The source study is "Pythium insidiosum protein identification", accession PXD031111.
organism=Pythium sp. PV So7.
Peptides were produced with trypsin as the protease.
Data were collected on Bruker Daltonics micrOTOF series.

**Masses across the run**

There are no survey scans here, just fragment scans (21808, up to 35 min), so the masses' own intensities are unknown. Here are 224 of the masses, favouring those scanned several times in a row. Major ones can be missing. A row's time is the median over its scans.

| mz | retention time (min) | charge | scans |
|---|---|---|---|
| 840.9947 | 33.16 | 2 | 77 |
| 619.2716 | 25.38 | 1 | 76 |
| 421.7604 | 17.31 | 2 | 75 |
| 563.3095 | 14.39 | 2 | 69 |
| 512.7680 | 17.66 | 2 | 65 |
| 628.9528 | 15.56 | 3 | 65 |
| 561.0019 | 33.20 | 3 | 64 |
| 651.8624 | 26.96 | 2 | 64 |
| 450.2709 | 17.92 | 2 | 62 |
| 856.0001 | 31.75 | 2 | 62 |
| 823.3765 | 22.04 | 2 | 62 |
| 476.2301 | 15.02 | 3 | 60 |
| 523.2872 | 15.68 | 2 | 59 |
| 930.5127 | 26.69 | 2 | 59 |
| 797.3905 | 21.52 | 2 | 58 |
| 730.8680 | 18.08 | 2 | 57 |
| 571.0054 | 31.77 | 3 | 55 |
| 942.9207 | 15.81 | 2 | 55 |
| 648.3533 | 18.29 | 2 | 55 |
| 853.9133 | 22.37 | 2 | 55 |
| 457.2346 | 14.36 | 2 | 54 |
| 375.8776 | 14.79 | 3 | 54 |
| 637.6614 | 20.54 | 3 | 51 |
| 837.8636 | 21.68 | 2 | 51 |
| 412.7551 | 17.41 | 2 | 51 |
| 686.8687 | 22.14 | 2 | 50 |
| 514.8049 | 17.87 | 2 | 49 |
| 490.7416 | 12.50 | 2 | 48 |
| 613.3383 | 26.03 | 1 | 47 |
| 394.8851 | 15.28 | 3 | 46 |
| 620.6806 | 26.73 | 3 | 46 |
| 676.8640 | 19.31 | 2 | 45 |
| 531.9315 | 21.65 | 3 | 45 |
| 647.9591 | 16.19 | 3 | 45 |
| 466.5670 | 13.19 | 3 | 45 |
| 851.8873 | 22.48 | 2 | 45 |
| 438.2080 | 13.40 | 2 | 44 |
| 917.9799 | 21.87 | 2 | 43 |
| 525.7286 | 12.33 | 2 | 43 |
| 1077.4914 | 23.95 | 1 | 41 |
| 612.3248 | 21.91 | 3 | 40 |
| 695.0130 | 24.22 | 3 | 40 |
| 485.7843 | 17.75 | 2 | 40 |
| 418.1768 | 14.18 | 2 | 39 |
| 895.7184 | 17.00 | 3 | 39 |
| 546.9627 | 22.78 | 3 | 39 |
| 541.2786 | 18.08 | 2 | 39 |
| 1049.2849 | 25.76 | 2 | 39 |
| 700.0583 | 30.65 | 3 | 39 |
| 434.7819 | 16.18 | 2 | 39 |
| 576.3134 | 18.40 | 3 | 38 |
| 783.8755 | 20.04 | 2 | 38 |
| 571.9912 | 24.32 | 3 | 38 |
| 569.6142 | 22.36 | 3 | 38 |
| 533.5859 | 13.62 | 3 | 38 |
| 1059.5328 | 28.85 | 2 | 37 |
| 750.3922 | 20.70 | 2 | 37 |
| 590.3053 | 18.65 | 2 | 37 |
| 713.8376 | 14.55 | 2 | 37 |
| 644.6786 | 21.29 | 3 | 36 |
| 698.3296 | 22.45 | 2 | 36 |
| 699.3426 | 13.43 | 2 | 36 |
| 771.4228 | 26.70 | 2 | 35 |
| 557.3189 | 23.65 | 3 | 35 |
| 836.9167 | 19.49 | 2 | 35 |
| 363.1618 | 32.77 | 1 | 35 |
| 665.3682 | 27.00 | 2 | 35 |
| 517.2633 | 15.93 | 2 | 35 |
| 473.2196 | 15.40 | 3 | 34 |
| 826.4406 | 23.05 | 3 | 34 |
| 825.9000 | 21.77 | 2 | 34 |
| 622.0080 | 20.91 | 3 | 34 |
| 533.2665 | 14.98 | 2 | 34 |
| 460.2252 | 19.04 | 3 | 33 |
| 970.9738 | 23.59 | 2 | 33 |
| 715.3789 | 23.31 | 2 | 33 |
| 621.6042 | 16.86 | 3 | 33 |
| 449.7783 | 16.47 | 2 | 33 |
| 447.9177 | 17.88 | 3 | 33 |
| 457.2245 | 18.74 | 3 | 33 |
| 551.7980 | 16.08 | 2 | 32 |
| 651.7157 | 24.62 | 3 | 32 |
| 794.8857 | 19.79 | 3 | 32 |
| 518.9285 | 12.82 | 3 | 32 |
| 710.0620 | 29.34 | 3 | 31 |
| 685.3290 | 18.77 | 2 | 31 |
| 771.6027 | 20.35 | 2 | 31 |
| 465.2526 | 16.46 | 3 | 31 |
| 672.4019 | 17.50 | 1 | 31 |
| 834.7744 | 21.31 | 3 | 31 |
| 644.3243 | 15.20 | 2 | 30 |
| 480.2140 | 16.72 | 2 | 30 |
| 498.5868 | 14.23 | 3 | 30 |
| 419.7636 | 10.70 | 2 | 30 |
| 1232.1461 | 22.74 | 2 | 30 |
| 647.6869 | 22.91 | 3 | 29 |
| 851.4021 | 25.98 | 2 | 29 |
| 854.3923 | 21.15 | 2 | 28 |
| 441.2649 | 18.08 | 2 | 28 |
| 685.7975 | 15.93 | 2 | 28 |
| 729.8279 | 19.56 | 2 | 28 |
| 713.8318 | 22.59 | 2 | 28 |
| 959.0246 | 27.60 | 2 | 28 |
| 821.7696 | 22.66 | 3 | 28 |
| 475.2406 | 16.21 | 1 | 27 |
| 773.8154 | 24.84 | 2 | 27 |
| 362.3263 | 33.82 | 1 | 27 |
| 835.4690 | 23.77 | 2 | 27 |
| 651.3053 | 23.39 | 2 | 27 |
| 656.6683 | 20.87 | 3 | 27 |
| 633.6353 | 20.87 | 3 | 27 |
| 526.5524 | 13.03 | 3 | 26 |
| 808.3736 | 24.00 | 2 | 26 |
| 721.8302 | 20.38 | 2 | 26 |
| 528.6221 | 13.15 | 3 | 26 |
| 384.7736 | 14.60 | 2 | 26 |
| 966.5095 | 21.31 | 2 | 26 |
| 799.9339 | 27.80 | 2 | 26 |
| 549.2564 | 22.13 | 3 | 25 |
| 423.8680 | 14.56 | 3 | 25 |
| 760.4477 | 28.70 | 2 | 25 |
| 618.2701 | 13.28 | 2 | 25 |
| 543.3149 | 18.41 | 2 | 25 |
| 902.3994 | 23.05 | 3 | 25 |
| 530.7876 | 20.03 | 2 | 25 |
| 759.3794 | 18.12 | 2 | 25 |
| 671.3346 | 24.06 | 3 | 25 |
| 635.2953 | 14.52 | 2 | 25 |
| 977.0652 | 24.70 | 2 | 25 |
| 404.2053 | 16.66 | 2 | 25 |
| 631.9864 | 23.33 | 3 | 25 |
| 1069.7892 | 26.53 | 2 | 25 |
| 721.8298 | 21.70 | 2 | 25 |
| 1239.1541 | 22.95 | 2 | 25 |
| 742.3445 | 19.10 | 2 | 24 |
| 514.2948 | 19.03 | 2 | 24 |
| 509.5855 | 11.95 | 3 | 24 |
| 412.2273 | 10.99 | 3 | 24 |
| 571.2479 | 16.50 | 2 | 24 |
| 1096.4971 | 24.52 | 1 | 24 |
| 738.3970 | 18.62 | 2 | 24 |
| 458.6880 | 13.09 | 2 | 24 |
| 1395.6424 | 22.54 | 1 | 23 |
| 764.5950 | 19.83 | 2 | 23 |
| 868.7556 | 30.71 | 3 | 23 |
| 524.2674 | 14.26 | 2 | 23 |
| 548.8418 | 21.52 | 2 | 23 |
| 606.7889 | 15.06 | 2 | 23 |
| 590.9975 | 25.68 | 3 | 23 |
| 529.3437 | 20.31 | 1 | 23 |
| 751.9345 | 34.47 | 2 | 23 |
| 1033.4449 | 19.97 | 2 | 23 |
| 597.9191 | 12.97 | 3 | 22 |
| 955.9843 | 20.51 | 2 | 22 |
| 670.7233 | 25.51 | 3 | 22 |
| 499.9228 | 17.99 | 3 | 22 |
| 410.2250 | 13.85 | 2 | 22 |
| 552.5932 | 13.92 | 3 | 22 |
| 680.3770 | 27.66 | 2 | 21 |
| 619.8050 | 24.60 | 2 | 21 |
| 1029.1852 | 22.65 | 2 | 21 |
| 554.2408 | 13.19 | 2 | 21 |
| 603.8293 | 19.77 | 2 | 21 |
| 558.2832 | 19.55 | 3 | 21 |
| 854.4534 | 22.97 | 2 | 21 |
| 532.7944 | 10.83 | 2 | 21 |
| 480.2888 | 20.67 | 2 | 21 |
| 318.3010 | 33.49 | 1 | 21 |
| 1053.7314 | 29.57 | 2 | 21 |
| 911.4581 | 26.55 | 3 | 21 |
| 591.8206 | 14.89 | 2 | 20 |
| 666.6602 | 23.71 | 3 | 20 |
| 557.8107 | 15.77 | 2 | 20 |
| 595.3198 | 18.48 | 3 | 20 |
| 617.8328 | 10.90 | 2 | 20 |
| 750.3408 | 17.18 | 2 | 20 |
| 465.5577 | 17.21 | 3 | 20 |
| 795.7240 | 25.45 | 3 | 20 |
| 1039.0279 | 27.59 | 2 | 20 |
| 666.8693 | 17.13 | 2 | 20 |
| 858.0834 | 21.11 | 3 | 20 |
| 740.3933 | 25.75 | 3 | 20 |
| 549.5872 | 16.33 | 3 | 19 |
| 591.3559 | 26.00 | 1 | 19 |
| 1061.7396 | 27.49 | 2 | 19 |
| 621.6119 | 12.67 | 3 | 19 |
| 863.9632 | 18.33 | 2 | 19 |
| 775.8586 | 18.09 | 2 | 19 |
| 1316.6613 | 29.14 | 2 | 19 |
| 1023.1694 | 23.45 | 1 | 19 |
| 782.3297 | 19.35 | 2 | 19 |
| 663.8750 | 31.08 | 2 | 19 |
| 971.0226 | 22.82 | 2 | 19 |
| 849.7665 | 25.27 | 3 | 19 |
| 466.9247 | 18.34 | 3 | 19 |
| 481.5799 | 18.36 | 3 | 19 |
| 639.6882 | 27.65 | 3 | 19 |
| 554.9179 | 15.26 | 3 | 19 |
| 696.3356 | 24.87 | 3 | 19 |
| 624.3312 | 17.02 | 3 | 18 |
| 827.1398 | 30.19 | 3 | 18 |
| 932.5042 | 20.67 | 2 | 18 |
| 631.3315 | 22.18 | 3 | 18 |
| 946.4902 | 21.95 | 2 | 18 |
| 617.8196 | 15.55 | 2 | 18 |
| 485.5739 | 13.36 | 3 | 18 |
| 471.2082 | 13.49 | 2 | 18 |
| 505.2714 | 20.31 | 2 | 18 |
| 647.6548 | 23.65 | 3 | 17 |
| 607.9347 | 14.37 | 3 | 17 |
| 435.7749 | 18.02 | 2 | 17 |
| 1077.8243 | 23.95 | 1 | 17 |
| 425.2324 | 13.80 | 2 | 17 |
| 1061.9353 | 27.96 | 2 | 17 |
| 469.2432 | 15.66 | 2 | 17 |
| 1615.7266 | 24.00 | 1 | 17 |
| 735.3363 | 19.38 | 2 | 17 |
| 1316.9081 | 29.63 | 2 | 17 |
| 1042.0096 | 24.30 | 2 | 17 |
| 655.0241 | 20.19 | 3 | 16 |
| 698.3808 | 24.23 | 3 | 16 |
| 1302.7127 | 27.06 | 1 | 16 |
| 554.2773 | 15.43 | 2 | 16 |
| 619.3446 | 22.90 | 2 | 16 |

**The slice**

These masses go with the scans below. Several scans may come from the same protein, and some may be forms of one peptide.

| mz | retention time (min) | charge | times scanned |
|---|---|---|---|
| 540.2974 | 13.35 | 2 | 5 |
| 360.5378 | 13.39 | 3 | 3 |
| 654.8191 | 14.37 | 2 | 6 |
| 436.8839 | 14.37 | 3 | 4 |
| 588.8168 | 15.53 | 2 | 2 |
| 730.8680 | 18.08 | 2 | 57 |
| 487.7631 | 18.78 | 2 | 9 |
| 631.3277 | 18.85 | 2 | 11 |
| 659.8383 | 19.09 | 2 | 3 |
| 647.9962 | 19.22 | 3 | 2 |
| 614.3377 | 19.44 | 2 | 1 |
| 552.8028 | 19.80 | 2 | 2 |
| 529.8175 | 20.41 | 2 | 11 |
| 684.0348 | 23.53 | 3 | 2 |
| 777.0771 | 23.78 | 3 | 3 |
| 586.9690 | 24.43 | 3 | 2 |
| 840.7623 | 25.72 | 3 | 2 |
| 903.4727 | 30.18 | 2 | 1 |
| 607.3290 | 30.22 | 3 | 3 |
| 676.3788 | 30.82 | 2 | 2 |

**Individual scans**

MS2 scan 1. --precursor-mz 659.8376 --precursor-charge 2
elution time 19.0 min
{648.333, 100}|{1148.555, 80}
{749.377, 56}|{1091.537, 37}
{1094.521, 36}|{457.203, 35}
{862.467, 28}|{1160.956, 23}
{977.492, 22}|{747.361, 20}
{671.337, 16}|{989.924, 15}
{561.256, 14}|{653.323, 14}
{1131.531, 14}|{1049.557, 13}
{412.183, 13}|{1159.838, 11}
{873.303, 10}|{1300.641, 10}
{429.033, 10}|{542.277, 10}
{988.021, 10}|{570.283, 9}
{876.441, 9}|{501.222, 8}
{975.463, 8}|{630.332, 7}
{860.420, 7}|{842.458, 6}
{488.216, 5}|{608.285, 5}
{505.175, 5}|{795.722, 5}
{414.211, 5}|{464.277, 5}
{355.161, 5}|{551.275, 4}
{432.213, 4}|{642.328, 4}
Peak assignments:
- 355.161: internal PEQ
- 457.203: b4
- 551.275: y4
- 570.283: b5
- 630.332: y5-H2O
- 648.333: y5
- 653.323: b6-H2O
- 671.337: b6
- 749.377: y6
- 862.467: y7
- 977.492: y8
- 1091.537: y9
- 1131.531: y10-NH3
- 1148.555: y10
Proposed peptide: (cam)-IGNDLTPEQFK
Certainty: 85%
From: 4-hydroxyphenylpyruvate dioxygenase (P43SY_003425, A0AAD5LL67, Pythium insidiosum)

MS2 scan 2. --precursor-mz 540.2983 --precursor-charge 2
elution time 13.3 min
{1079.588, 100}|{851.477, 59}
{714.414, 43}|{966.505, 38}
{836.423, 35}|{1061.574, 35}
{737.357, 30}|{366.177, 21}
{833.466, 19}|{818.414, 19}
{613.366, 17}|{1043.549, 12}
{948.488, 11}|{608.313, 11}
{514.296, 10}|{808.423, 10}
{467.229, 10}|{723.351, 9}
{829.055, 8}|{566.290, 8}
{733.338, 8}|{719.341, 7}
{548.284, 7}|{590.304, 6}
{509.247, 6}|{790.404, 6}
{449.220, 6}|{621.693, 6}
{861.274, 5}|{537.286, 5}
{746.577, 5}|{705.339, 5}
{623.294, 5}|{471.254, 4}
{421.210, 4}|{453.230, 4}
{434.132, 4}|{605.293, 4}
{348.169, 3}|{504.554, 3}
Peak assignments:
- 348.169: b3-H2O
- 366.177: b3
- 449.220: b4-H2O
- 467.229: b4
- 514.296: y5
- 548.284: b5-H2O
- 566.290: b5
- 605.293: b6-H2O
- 613.366: y6
- 714.414: y7
- 719.341: b7-H2O
- 737.357: b7
- 818.414: b8-H2O
- 833.466: y8-H2O
- 836.423: b8
- 851.477: y8
- 948.488: y9-H2O
- 966.505: y9
- 1079.588: p
Proposed peptide: IDHTVGNVPK
Certainty: 99%
From: 4-hydroxyphenylpyruvate dioxygenase (P43SY_003425, A0AAD5LL67, Pythium insidiosum)

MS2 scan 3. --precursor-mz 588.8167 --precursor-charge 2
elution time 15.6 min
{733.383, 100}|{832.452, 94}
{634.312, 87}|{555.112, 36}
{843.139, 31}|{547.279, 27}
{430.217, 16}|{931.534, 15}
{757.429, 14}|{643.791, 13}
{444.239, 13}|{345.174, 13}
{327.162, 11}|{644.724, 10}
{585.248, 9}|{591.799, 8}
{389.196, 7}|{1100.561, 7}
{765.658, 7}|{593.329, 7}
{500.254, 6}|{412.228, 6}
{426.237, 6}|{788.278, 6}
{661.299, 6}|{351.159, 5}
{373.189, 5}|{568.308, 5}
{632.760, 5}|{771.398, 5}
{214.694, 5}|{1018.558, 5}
Peak assignments:
- 327.162: b4-H2O
- 345.174: b4
- 426.237: b5-H2O
- 444.239: b5
- 547.279: y5
- 634.312: y6
- 733.383: y7
- 832.452: y8
- 931.534: y9
- 1018.558: y10
Proposed peptide: ASSVVVSGTDVR
Certainty: 99%
From: Fumarylacetoacetase (P43SY_001880, A0AAD5Q636, Pythium insidiosum)

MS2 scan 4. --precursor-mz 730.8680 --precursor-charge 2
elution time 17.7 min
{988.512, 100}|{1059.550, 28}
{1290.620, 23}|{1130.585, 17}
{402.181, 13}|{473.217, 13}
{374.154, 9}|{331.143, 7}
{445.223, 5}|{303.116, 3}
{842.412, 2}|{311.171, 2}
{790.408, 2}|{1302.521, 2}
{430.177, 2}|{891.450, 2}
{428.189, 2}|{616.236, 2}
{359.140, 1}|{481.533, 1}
Peak assignments: no ion series assigned
Proposed peptide: no reliable match

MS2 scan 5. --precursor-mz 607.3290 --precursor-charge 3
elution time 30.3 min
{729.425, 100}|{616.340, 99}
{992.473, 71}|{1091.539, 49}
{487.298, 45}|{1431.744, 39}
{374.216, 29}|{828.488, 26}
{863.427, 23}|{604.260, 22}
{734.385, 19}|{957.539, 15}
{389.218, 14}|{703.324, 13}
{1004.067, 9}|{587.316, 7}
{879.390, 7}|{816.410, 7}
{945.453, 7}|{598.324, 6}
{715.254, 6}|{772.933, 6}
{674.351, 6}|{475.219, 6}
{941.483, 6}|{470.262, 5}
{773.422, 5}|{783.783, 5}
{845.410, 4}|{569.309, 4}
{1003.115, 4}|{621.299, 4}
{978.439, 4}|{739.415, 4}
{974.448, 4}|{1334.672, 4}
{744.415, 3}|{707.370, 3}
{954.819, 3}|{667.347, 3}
Peak assignments: no ion series assigned
Proposed peptide: no peptide assigned

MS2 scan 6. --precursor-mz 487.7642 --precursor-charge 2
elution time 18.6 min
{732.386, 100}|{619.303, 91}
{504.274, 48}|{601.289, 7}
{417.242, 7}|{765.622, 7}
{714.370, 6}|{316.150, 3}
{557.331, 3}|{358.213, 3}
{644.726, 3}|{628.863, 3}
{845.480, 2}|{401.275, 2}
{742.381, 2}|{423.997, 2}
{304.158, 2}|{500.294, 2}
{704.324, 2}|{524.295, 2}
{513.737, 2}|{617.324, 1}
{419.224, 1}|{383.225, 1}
Peak assignments:
- 304.158: y2
- 316.150: internal LDS
- 417.242: y3
- 504.274: y4
- 601.289: y5-H2O
- 619.303: y5
- 714.370: y6-H2O
- 732.386: y6
- 845.480: y7
Proposed peptide: EILDSIER
Certainty: 99%
From: Cysteine-rich protein (P43SY_008756, A0AAD5LCB3, Pythium insidiosum)

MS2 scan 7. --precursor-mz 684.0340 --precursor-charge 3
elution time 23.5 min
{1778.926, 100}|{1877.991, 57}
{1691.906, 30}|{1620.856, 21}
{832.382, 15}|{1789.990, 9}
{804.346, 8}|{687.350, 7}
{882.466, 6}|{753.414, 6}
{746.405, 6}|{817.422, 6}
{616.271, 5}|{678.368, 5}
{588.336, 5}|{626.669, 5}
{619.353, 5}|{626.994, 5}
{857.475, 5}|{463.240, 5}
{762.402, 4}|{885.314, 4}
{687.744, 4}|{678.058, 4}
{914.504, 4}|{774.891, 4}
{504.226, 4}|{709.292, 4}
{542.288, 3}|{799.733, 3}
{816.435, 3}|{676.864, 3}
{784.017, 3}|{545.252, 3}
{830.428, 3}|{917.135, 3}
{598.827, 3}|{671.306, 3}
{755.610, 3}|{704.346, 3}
Peak assignments:
- 545.252: b6
- 588.336: y5
- 626.669: y17^3+
- 753.414: y13^2+
- 816.435: y7
- 1620.856: y14
- 1691.906: y15
- 1778.926: y16
- 1877.991: y17
Proposed peptide: ATVSADLDFSKVN(deam)LAELQK
Certainty: 60%
From: Uncharacterized protein (P43SY_002057, A0AAD5LVZ5, Pythium insidiosum), if the peptide is right

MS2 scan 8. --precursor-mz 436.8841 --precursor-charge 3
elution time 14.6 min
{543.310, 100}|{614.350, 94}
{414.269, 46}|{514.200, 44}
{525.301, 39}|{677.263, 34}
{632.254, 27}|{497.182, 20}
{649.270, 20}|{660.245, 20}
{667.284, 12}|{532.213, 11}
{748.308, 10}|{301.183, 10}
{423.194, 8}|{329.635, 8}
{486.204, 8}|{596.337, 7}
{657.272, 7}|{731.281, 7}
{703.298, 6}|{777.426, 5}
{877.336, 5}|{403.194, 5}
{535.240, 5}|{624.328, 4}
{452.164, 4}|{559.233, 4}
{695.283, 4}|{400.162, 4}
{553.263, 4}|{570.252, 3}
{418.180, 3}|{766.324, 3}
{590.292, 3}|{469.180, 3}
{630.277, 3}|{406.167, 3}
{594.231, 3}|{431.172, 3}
Peak assignments:
- 301.183: y3
- 400.162: b3-H2O
- 414.269: y4
- 418.180: b3
- 514.200: b4-H2O
- 525.301: y5-H2O
- 532.213: b4
- 543.310: y5
- 590.292: y10^2+
- 596.337: y6-H2O
- 614.350: y6
- 667.284: a5
- 677.263: b5-H2O
- 695.283: b5
- 748.308: b6-H2O
- 766.324: b6
- 777.426: y7
- 877.336: b7-H2O
Proposed peptide: EKC(cam)NYAEIGPK
Certainty: 99%
From: Elicitin (P43SY_010850, A0AAD5Q2V7, Pythium insidiosum)

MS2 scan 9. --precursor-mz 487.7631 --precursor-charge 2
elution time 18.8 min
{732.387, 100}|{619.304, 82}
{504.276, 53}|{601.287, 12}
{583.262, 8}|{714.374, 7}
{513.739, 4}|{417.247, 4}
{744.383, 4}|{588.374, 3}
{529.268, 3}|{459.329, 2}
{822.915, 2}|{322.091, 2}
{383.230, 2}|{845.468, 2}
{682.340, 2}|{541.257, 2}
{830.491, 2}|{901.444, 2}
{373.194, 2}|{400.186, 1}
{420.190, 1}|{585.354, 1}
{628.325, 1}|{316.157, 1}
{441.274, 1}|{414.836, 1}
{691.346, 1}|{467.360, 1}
The same precursor as scan 6 and at about the same time. The peaks in common include that scan's y3, y4, y5, y6 and y7.
Peak assignments:
- 417.247: y3
- 504.276: y4
- 601.287: y5-H2O
- 619.304: y5
- 714.374: y6-H2O
- 732.387: y6
- 845.468: y7
Proposed peptide: EILDSIER
Certainty: 99%
From: Cysteine-rich protein (P43SY_008756, A0AAD5LCB3, Pythium insidiosum)

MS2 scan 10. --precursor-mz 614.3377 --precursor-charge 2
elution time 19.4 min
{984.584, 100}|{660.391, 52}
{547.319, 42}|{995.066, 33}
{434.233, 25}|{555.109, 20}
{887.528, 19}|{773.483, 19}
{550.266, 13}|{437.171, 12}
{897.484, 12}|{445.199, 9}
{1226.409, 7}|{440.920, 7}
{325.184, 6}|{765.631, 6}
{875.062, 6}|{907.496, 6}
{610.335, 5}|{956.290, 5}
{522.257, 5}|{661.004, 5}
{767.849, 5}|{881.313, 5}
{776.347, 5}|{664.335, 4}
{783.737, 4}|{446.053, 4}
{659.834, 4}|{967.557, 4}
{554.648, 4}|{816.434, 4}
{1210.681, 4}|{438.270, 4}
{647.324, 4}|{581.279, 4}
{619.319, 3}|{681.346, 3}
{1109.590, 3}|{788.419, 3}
Peak assignments:
- 325.184: internal PNL
- 434.233: y4
- 437.171: b4-H2O
- 438.270: internal PNLL
- 547.319: y5
- 550.266: b5-H2O
- 660.391: y6
- 664.335: b6-NH3
- 681.346: b6
- 773.483: y7
- 887.528: y8
- 967.557: y9-NH3
- 984.584: y9
Proposed peptide: ENPNLLLTASR
Certainty: 99%
From: Guanine nucleotide-binding protein subunit beta-like protein (Poli38472_001604, A0A8K1FTC4, Pythium oligandrum)

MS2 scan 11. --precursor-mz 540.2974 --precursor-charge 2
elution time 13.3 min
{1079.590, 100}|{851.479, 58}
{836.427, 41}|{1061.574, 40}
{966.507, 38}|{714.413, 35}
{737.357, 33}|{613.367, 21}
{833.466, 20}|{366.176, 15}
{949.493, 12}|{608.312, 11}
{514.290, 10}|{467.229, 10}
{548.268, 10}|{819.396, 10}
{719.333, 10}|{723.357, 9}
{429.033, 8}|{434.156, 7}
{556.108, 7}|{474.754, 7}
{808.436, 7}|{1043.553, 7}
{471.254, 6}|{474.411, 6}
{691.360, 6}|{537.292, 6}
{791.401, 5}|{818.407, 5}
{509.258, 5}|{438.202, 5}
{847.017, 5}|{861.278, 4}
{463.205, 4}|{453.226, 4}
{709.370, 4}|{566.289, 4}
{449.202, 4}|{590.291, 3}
Same precursor as scan 2 and at about the same time. The peaks in common include that scan's b5, b7, b8, y5, y6, y7, y8 and y9.
Peak assignments:
- 366.176: b3
- 467.229: b4
- 474.754: y9-H2O^2+
- 514.290: y5
- 566.289: b5
- 613.367: y6
- 714.413: y7
- 719.333: b7-H2O
- 737.357: b7
- 808.436: a8
- 818.407: b8-H2O
- 819.396: b8-NH3
- 833.466: y8-H2O
- 836.427: b8
- 851.479: y8
- 966.507: y9
- 1079.590: p
Proposed peptide: IDHTVGNVPK
Certainty: 99%
From: 4-hydroxyphenylpyruvate dioxygenase (P43SY_003425, A0AAD5LL67, Pythium insidiosum)

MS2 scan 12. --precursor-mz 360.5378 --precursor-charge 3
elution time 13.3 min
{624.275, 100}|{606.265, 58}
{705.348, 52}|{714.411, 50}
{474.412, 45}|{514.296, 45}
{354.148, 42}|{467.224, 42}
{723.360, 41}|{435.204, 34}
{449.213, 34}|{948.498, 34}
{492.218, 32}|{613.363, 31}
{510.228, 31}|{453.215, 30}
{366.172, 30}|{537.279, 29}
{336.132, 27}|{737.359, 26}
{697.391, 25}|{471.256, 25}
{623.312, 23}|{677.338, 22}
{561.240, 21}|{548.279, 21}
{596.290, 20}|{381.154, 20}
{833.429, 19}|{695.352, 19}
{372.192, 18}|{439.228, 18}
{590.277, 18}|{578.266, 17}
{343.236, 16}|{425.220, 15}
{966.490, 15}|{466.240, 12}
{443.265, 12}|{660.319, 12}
The same neutral mass as scan 2, in a different charge state and at about the same time. Shared peaks include scan 2's b3, b4, b7, y5, y6, y7 and y9.
Peak assignments:
- 343.236: y3
- 366.172: b3
- 439.228: a4
- 449.213: b4-H2O
- 467.224: b4
- 514.296: y5
- 548.279: b5-H2O
- 613.363: y6
- 623.312: b6
- 697.391: y7-NH3
- 714.411: y7
- 737.359: b7
- 948.498: y9-H2O
- 966.490: y9
Proposed peptide: IDHTVGNVPK
Certainty: 99%
From: 4-hydroxyphenylpyruvate dioxygenase (P43SY_003425, A0AAD5LL67, Pythium insidiosum)

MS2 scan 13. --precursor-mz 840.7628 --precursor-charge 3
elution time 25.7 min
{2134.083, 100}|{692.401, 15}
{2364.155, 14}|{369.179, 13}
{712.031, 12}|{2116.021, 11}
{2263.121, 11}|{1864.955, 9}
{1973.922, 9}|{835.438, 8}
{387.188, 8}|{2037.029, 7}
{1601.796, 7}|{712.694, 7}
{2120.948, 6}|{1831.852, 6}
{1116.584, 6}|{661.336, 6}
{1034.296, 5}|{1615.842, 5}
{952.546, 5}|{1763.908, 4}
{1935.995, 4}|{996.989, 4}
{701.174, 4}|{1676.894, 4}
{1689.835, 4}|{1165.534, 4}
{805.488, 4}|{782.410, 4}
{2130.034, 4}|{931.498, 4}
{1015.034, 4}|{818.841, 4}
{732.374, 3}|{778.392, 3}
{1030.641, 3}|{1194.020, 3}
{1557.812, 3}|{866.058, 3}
Peak assignments:
- 369.179: b4-H2O
- 387.188: b4
- 692.401: y6
- 805.488: y7
- 952.546: y8
- 1763.908: y16
- 1864.955: y17
- 1935.995: y18
- 2037.029: y19
- 2134.083: y20
- 2263.121: y21
- 2364.155: y22
Proposed peptide: GVTEPTATFSAC(cam)FGAAFLPLHPTK
Certainty: 90%
From: phosphoenolpyruvate carboxykinase (ATP) (P43SY_008437, A0AAD5LW72, Pythium insidiosum)

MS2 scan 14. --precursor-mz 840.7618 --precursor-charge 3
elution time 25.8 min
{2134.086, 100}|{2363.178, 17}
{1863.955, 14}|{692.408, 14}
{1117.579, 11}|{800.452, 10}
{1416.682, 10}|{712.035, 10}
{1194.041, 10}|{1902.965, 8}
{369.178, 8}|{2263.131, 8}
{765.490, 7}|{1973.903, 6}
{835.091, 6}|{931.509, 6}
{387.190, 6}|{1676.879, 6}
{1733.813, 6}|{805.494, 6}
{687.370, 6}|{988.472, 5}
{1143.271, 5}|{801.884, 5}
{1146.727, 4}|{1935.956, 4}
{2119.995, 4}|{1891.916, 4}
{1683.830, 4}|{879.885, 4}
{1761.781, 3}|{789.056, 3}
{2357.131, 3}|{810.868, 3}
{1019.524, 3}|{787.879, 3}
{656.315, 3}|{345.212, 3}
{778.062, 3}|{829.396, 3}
Same precursor as scan 13 and at about the same time. Shared peaks include scan 13's b4, y6, y7, y18, y20 and y21.
Peak assignments:
- 345.212: y3
- 369.178: b4-H2O
- 387.190: b4
- 656.315: b7
- 692.408: y6
- 805.494: y7
- 835.091: p-NH3^3+
- 1935.956: y18
- 2134.086: y20
- 2263.131: y21
Proposed peptide: GVTEPTATFSAC(cam)FGAAFLPLHPTK
Certainty: 90%
From: phosphoenolpyruvate carboxykinase (ATP) (P43SY_008437, A0AAD5LW72, Pythium insidiosum)

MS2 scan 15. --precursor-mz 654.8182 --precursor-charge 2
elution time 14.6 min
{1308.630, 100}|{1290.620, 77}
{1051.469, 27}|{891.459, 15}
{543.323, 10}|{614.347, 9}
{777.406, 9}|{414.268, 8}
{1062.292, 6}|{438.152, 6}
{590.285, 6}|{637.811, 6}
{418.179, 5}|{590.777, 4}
The same neutral mass as scan 8, at another charge and at about the same time. The peaks in common include that scan's b3, y4, y5, y6 and y10^2+.
Peak assignments:
- 414.268: y4
- 418.179: b3
- 543.323: y5
- 590.285: y10^2+
- 614.347: y6
- 777.406: y7
- 891.459: y8
- 1051.469: y9
Proposed peptide: EKC(cam)NYAEIGPK
Certainty: 99%
From: Elicitin (P43SY_010850, A0AAD5Q2V7, Pythium insidiosum)

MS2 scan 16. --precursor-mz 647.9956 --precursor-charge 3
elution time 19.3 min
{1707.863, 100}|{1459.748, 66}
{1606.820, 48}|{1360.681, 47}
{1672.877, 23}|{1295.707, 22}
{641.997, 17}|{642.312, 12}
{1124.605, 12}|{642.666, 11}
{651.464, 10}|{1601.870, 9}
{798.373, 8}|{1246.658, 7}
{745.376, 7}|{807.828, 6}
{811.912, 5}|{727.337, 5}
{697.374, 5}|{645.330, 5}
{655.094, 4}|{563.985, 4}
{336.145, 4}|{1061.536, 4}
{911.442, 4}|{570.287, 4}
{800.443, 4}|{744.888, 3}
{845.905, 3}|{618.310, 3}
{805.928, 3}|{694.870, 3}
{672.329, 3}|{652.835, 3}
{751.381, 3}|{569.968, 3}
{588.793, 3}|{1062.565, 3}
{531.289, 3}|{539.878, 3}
Peak assignments:
- 641.997: p-H2O^3+
- 642.312: p-NH3^3+
- 672.329: y12-NH3^2+
- 751.381: y6
- 1360.681: y12
- 1459.748: y13
- 1606.820: y14
- 1707.863: y15
Proposed peptide: AYTFVNANPGRPAC(cam)YLK
Certainty: 90%
From: Apple domain-containing protein (Poli38472_013322, A0A8K1C7V2, Pythium oligandrum)

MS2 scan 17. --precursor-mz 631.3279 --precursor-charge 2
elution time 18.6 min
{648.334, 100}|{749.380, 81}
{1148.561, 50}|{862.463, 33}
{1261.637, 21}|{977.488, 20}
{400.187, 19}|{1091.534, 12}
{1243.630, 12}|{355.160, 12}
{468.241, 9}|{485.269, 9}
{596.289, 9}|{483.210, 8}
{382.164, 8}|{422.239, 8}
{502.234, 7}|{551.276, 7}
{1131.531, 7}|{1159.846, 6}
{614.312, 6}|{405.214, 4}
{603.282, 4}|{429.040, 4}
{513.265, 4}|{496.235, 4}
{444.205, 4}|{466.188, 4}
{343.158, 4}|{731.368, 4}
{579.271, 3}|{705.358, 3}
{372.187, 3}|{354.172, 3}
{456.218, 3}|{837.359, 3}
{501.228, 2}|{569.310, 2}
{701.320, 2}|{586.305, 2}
Relative to scan 1, the neutral mass is about 57.02 Da lighter. The peaks in common include that scan's y4, y5, y6, y7, y8, y9 and y10. Shifted by that mass: scan 1's b5 to 513.265, b6 to 614.312.
Peak assignments:
- 343.158: internal NDL
- 355.160: internal PEQ
- 405.214: y3-NH3
- 422.239: y3
- 444.205: internal NDLT
- 485.269: a5
- 496.235: b5-NH3
- 513.265: b5
- 551.276: y4
- 614.312: b6
- 648.334: y5
- 731.368: y6-H2O
- 749.380: y6
- 862.463: y7
- 977.488: y8
- 1091.534: y9
- 1131.531: y10-NH3
- 1148.561: y10
- 1261.637: p
Proposed peptide: IGNDLTPEQFK
Certainty: 99%
From: 4-hydroxyphenylpyruvate dioxygenase (P43SY_003425, A0AAD5LL67, Pythium insidiosum)

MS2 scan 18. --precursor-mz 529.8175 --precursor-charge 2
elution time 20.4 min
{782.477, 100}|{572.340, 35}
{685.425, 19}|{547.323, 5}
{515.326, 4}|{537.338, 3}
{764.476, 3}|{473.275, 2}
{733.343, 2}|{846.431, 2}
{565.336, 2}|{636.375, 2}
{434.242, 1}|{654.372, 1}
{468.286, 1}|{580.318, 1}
Peak assignments:
- 473.275: y9^2+
- 565.336: internal PLGPSI
- 572.340: y6
- 685.425: y7
- 782.477: y8
Proposed peptide: LYPLGPSIAK
Certainty: 99%
From: Elicitin (P43SY_010850, A0AAD5Q2V7, Pythium insidiosum)

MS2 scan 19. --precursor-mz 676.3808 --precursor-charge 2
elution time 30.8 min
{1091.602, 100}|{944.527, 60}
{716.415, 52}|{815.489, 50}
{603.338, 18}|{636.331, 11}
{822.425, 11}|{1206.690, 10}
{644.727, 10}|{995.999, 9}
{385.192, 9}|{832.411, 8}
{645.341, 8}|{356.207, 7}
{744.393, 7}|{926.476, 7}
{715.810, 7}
Peak assignments:
- 603.338: y5
- 636.331: b5
- 716.415: y6
- 815.489: y7
- 944.527: y8
- 1091.602: y9
Proposed peptide: FLFEVLDEVLK
Certainty: 99%
From: NADH:flavin oxidoreductase/NADH oxidase N-terminal domain-containing protein (Poli38472_007939, A0A8K1FMX7, Pythium oligandrum)

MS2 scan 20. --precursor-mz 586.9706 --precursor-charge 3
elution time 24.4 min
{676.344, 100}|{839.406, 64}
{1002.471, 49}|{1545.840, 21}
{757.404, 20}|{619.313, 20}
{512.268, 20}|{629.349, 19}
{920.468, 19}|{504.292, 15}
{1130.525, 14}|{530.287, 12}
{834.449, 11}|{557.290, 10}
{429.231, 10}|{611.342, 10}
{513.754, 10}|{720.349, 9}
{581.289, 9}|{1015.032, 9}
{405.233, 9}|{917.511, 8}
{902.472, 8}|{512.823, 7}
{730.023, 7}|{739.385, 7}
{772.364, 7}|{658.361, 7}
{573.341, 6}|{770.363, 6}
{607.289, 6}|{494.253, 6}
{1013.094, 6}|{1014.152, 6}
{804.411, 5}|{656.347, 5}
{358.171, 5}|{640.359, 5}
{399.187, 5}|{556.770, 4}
Peak assignments:
- 405.233: y3
- 429.231: internal VLSE
- 504.292: y4
- 512.268: b5-H2O
- 530.287: b5
- 556.770: y9-H2O^2+
- 581.289: p-NH3^3+
- 611.342: b6-H2O
- 619.313: y5
- 629.349: b6
- 676.344: y6
- 739.385: b7-H2O
- 757.404: b7
- 839.406: y7
- 902.472: b8-H2O
- 920.468: b8
- 1002.471: y8
- 1130.525: y9
Proposed peptide: TVLSEVQYYGDVVMR
Certainty: 99%
From: 4-hydroxyphenylpyruvate dioxygenase (P43SY_003425, A0AAD5LL67, Pythium insidiosum)

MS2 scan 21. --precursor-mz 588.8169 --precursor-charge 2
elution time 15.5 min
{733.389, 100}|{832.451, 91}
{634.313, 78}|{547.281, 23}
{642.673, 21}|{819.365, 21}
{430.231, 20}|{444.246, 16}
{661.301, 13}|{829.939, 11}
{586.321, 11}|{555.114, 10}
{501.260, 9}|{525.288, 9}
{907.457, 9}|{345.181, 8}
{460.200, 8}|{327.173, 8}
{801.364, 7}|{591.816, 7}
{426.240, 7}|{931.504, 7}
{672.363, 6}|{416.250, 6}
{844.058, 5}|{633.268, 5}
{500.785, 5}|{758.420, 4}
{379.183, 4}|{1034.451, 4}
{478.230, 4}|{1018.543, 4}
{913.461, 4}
Same precursor as scan 3 and at about the same time. Shared peaks include that scan's b4, b5, y5, y6, y7, y8 and y10.
Peak assignments:
- 345.181: b4
- 416.250: a5
- 426.240: b5-H2O
- 444.246: b5
- 501.260: y10-NH3^2+
- 547.281: y5
- 634.313: y6
- 733.389: y7
- 832.451: y8
- 931.504: y9
- 1018.543: y10
Proposed peptide: ASSVVVSGTDVR
Certainty: 99%
From: Fumarylacetoacetase (P43SY_001880, A0AAD5Q636, Pythium insidiosum)

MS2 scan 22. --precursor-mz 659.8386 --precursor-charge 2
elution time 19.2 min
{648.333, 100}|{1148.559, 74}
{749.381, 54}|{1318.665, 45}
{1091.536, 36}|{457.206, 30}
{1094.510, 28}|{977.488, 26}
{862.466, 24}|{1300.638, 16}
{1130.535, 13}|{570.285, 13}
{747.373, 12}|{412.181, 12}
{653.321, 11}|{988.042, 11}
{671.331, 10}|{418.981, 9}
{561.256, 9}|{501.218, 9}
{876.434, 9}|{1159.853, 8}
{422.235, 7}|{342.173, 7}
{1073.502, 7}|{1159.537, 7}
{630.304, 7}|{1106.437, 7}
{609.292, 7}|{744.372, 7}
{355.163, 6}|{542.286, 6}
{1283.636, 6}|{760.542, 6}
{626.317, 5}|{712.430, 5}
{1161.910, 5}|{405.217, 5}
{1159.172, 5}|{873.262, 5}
The same precursor as scan 1 and at about the same time. Shared peaks include scan 1's b5, b6, y5, y6, y7, y8, y9 and y10.
Peak assignments:
- 342.173: b3
- 355.163: internal PEQ
- 405.217: y3-NH3
- 422.235: y3
- 457.206: b4
- 570.285: b5
- 648.333: y5
- 653.321: b6-H2O
- 671.331: b6
- 749.381: y6
- 862.466: y7
- 977.488: y8
- 1091.536: y9
- 1130.535: y10-H2O
- 1148.559: y10
- 1318.665: p
Proposed peptide: (cam)-IGNDLTPEQFK
Certainty: 85%
From: 4-hydroxyphenylpyruvate dioxygenase (P43SY_003425, A0AAD5LL67, Pythium insidiosum)

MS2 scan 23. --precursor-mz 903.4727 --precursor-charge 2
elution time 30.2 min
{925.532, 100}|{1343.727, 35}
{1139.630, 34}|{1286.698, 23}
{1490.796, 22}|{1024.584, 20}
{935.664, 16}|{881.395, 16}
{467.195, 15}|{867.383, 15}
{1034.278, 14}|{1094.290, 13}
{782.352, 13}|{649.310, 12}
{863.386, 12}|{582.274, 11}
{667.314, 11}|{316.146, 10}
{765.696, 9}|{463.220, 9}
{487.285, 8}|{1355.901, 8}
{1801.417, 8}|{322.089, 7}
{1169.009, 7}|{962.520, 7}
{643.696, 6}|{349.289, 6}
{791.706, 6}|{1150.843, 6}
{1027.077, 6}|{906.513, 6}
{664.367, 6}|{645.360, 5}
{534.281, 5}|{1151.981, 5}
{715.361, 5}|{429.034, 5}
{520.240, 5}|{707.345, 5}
Peak assignments:
- 316.146: b3
- 463.220: b4
- 467.195: internal FGFD
- 487.285: y5
- 520.240: b5
- 649.310: b6-H2O
- 667.314: b6
- 863.386: b8-H2O
- 881.395: b8
- 925.532: y9
- 1024.584: y10
- 1139.630: y11
- 1286.698: y12
- 1343.727: y13
- 1490.796: y14
Proposed peptide: DSIFGFDVPVELGSVPK
Certainty: 90%
From: phosphoenolpyruvate carboxykinase (ATP) (P43SY_008437, A0AAD5LW72, Pythium insidiosum)

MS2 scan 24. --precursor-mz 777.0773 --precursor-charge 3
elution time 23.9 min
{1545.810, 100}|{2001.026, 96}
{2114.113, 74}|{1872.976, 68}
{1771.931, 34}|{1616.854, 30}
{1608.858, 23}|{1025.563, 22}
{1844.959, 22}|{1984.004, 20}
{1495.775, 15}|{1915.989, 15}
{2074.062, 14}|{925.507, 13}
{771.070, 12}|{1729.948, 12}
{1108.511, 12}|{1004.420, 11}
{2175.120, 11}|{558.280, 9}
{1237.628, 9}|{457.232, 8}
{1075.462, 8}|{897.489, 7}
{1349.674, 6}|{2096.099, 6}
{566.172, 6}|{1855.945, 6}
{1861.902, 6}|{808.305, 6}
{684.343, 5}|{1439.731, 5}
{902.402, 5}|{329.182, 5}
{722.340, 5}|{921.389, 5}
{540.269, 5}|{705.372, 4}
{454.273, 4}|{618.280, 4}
Peak assignments:
- 329.182: b3
- 457.232: b4
- 540.269: b5-H2O
- 558.280: b5
- 705.372: y19^3+
- 771.070: p-H2O^3+
- 897.489: y8
- 1025.563: y10
- 1349.674: y13-NH3
- 1495.775: y14
- 1608.858: y15
- 1771.931: y16
- 1855.945: y17-NH3
- 1872.976: y17
- 1984.004: y18-NH3
- 2001.026: y18
- 2096.099: y19-H2O
- 2114.113: y19
Proposed peptide: SQIQTYLEQNVGAGLQHMALK
Certainty: 90%
From: 4-hydroxyphenylpyruvate dioxygenase (P43SY_003425, A0AAD5LL67, Pythium insidiosum)

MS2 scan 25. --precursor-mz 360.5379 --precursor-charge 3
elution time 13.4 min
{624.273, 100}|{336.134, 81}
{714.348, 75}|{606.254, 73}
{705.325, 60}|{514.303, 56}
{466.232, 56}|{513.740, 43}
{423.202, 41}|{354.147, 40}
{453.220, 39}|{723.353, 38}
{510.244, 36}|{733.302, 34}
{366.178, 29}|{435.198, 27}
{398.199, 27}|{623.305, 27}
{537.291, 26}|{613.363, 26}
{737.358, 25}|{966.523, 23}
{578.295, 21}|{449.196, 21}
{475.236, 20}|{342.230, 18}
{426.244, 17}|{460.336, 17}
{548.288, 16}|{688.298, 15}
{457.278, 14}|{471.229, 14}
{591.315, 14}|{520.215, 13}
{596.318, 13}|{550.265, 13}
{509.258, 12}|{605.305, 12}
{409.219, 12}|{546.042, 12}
The same precursor as scan 12 and at about the same time. Recurring here: scan 12's b3, b6, b7, y5 and y6.
Peak assignments:
- 366.178: b3
- 426.244: y8^2+
- 457.278: y4
- 475.236: y9-NH3^2+
- 514.303: y5
- 548.288: b5-H2O
- 605.305: b6-H2O
- 613.363: y6
- 623.305: b6
- 737.358: b7
Proposed peptide: IDHTVGNVPK
Certainty: 98%
From: 4-hydroxyphenylpyruvate dioxygenase (P43SY_003425, A0AAD5LL67, Pythium insidiosum)

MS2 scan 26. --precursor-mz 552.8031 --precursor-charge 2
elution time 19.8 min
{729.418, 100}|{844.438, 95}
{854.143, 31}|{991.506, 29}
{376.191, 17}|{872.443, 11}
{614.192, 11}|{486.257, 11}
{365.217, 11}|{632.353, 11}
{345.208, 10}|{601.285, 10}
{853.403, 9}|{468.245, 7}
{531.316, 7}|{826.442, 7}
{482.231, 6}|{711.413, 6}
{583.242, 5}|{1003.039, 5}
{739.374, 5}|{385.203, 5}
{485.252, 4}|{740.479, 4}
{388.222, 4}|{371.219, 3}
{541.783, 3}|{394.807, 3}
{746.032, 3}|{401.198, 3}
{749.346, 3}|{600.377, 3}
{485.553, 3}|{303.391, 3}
Peak assignments:
- 345.208: y3
- 365.217: y7^2+
- 376.191: b3
- 486.257: internal PTSVT
- 531.316: y5
- 632.353: y6
- 711.413: y7-H2O
- 729.418: y7
- 826.442: y8-H2O
- 844.438: y8
- 991.506: y9
Proposed peptide: LFDPTSVTPK
Certainty: 99%
From: homogentisate 1,2-dioxygenase (P43SY_006364, A0AAD5Q5Y4, Pythium insidiosum)

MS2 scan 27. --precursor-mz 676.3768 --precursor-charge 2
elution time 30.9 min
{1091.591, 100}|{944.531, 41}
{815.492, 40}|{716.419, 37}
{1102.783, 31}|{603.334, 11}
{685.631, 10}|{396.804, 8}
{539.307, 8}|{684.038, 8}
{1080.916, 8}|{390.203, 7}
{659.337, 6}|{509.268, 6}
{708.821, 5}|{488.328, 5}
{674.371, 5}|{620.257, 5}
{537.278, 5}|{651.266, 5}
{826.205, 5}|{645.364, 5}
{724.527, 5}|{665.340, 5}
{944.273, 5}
Same precursor as scan 19 and at about the same time. The peaks in common include that scan's y5, y6, y7, y8 and y9.
Peak assignments:
- 390.203: internal LFE
- 537.278: b4
- 603.334: y5
- 716.419: y6
- 815.492: y7
- 944.531: y8
- 1091.591: y9
Proposed peptide: FLFEVLDEVLK
Certainty: 99%
From: NADH:flavin oxidoreductase/NADH oxidase N-terminal domain-containing protein (Poli38472_007939, A0A8K1FMX7, Pythium oligandrum)

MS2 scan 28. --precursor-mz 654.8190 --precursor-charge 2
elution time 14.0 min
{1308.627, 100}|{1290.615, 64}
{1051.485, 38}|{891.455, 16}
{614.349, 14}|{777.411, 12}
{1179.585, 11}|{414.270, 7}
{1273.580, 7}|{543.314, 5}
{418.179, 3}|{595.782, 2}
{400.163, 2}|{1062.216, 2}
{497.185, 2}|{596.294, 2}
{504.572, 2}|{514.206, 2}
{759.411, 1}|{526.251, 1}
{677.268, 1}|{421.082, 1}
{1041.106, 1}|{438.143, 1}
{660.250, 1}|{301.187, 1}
Same precursor as scan 15. Shared peaks include that scan's b3, y4, y5, y6, y7, y8 and y9.
Peak assignments:
- 301.187: y3
- 400.163: b3-H2O
- 414.270: y4
- 418.179: b3
- 438.143: internal C(cam)NY
- 514.206: b4-H2O
- 526.251: y9^2+
- 543.314: y5
- 614.349: y6
- 677.268: b5-H2O
- 759.411: y7-H2O
- 777.411: y7
- 891.455: y8
- 1051.485: y9
- 1179.585: y10
- 1308.627: p
Proposed peptide: EKC(cam)NYAEIGPK
Certainty: 99%
From: Elicitin (P43SY_010850, A0AAD5Q2V7, Pythium insidiosum)

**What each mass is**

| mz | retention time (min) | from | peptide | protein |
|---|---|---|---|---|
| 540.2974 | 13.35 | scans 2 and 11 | IDHTVGNVPK | 4-hydroxyphenylpyruvate dioxygenase (A0AAD5LL67) |
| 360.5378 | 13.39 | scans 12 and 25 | IDHTVGNVPK | 4-hydroxyphenylpyruvate dioxygenase (A0AAD5LL67) |
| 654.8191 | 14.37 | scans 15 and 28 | EKC(cam)NYAEIGPK | Elicitin (A0AAD5Q2V7) |
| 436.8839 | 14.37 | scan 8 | EKC(cam)NYAEIGPK | Elicitin (A0AAD5Q2V7) |
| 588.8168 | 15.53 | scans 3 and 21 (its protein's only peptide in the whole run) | ASSVVVSGTDVR | Fumarylacetoacetase (A0AAD5Q636) (rests on one peptide) |
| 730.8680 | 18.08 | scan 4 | unknown | - |
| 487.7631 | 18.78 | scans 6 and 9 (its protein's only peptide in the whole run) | EILDSIER | Cysteine-rich protein (A0AAD5LCB3) (rests on one peptide) |
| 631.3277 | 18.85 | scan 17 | IGNDLTPEQFK | 4-hydroxyphenylpyruvate dioxygenase (A0AAD5LL67) |
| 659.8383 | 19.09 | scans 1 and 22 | (cam)-IGNDLTPEQFK | 4-hydroxyphenylpyruvate dioxygenase (A0AAD5LL67) |
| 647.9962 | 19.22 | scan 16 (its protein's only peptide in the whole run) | AYTFVNANPGRPAC(cam)YLK | Apple domain-containing protein (A0A8K1C7V2) (rests on one peptide) |
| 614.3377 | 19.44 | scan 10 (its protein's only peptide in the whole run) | ENPNLLLTASR | Guanine nucleotide-binding protein subunit beta-like protein (A0A8K1FTC4) (rests on one peptide) |
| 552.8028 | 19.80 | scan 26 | LFDPTSVTPK | homogentisate 1,2-dioxygenase (A0AAD5Q5Y4) |
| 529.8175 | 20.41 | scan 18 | LYPLGPSIAK | Elicitin (A0AAD5Q2V7) |
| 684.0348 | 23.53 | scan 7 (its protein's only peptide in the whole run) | ATVSADLDFSKVN(deam)LAELQK (uncertain) | Uncharacterized protein (A0AAD5LVZ5), if the peptide is right (rests on one peptide) |
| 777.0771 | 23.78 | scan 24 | SQIQTYLEQNVGAGLQHMALK | 4-hydroxyphenylpyruvate dioxygenase (A0AAD5LL67) |
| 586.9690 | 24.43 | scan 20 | TVLSEVQYYGDVVMR | 4-hydroxyphenylpyruvate dioxygenase (A0AAD5LL67) |
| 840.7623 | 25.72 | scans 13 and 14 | GVTEPTATFSAC(cam)FGAAFLPLHPTK | phosphoenolpyruvate carboxykinase (ATP) (A0AAD5LW72) |
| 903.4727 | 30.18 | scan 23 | DSIFGFDVPVELGSVPK | phosphoenolpyruvate carboxykinase (ATP) (A0AAD5LW72) |
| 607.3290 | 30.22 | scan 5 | unknown | - |
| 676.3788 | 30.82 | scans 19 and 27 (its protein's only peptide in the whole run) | FLFEVLDEVLK | NADH:flavin oxidoreductase/NADH oxidase N-terminal domain-containing protein (A0A8K1FMX7) (rests on one peptide) |

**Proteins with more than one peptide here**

- Scans 1, 2, 11, 12, 17, 20, 22, 24 and 25: 4 peptides of 4-hydroxyphenylpyruvate dioxygenase (P43SY_003425, A0AAD5LL67, Pythium insidiosum). These scans cover residues 175-189, 218-227, 286-306 and 344-354 of its 433 residues.
- Scans 8, 15, 18 and 28: 2 peptides of Elicitin (P43SY_010850, A0AAD5Q2V7, Pythium insidiosum). These scans cover residues 21-41 of its 114 residues.
- Scans 13, 14 and 23: 2 peptides of phosphoenolpyruvate carboxykinase (ATP) (P43SY_008437, A0AAD5LW72, Pythium insidiosum). These scans cover residues 419-442 and 501-517 of its 565 residues.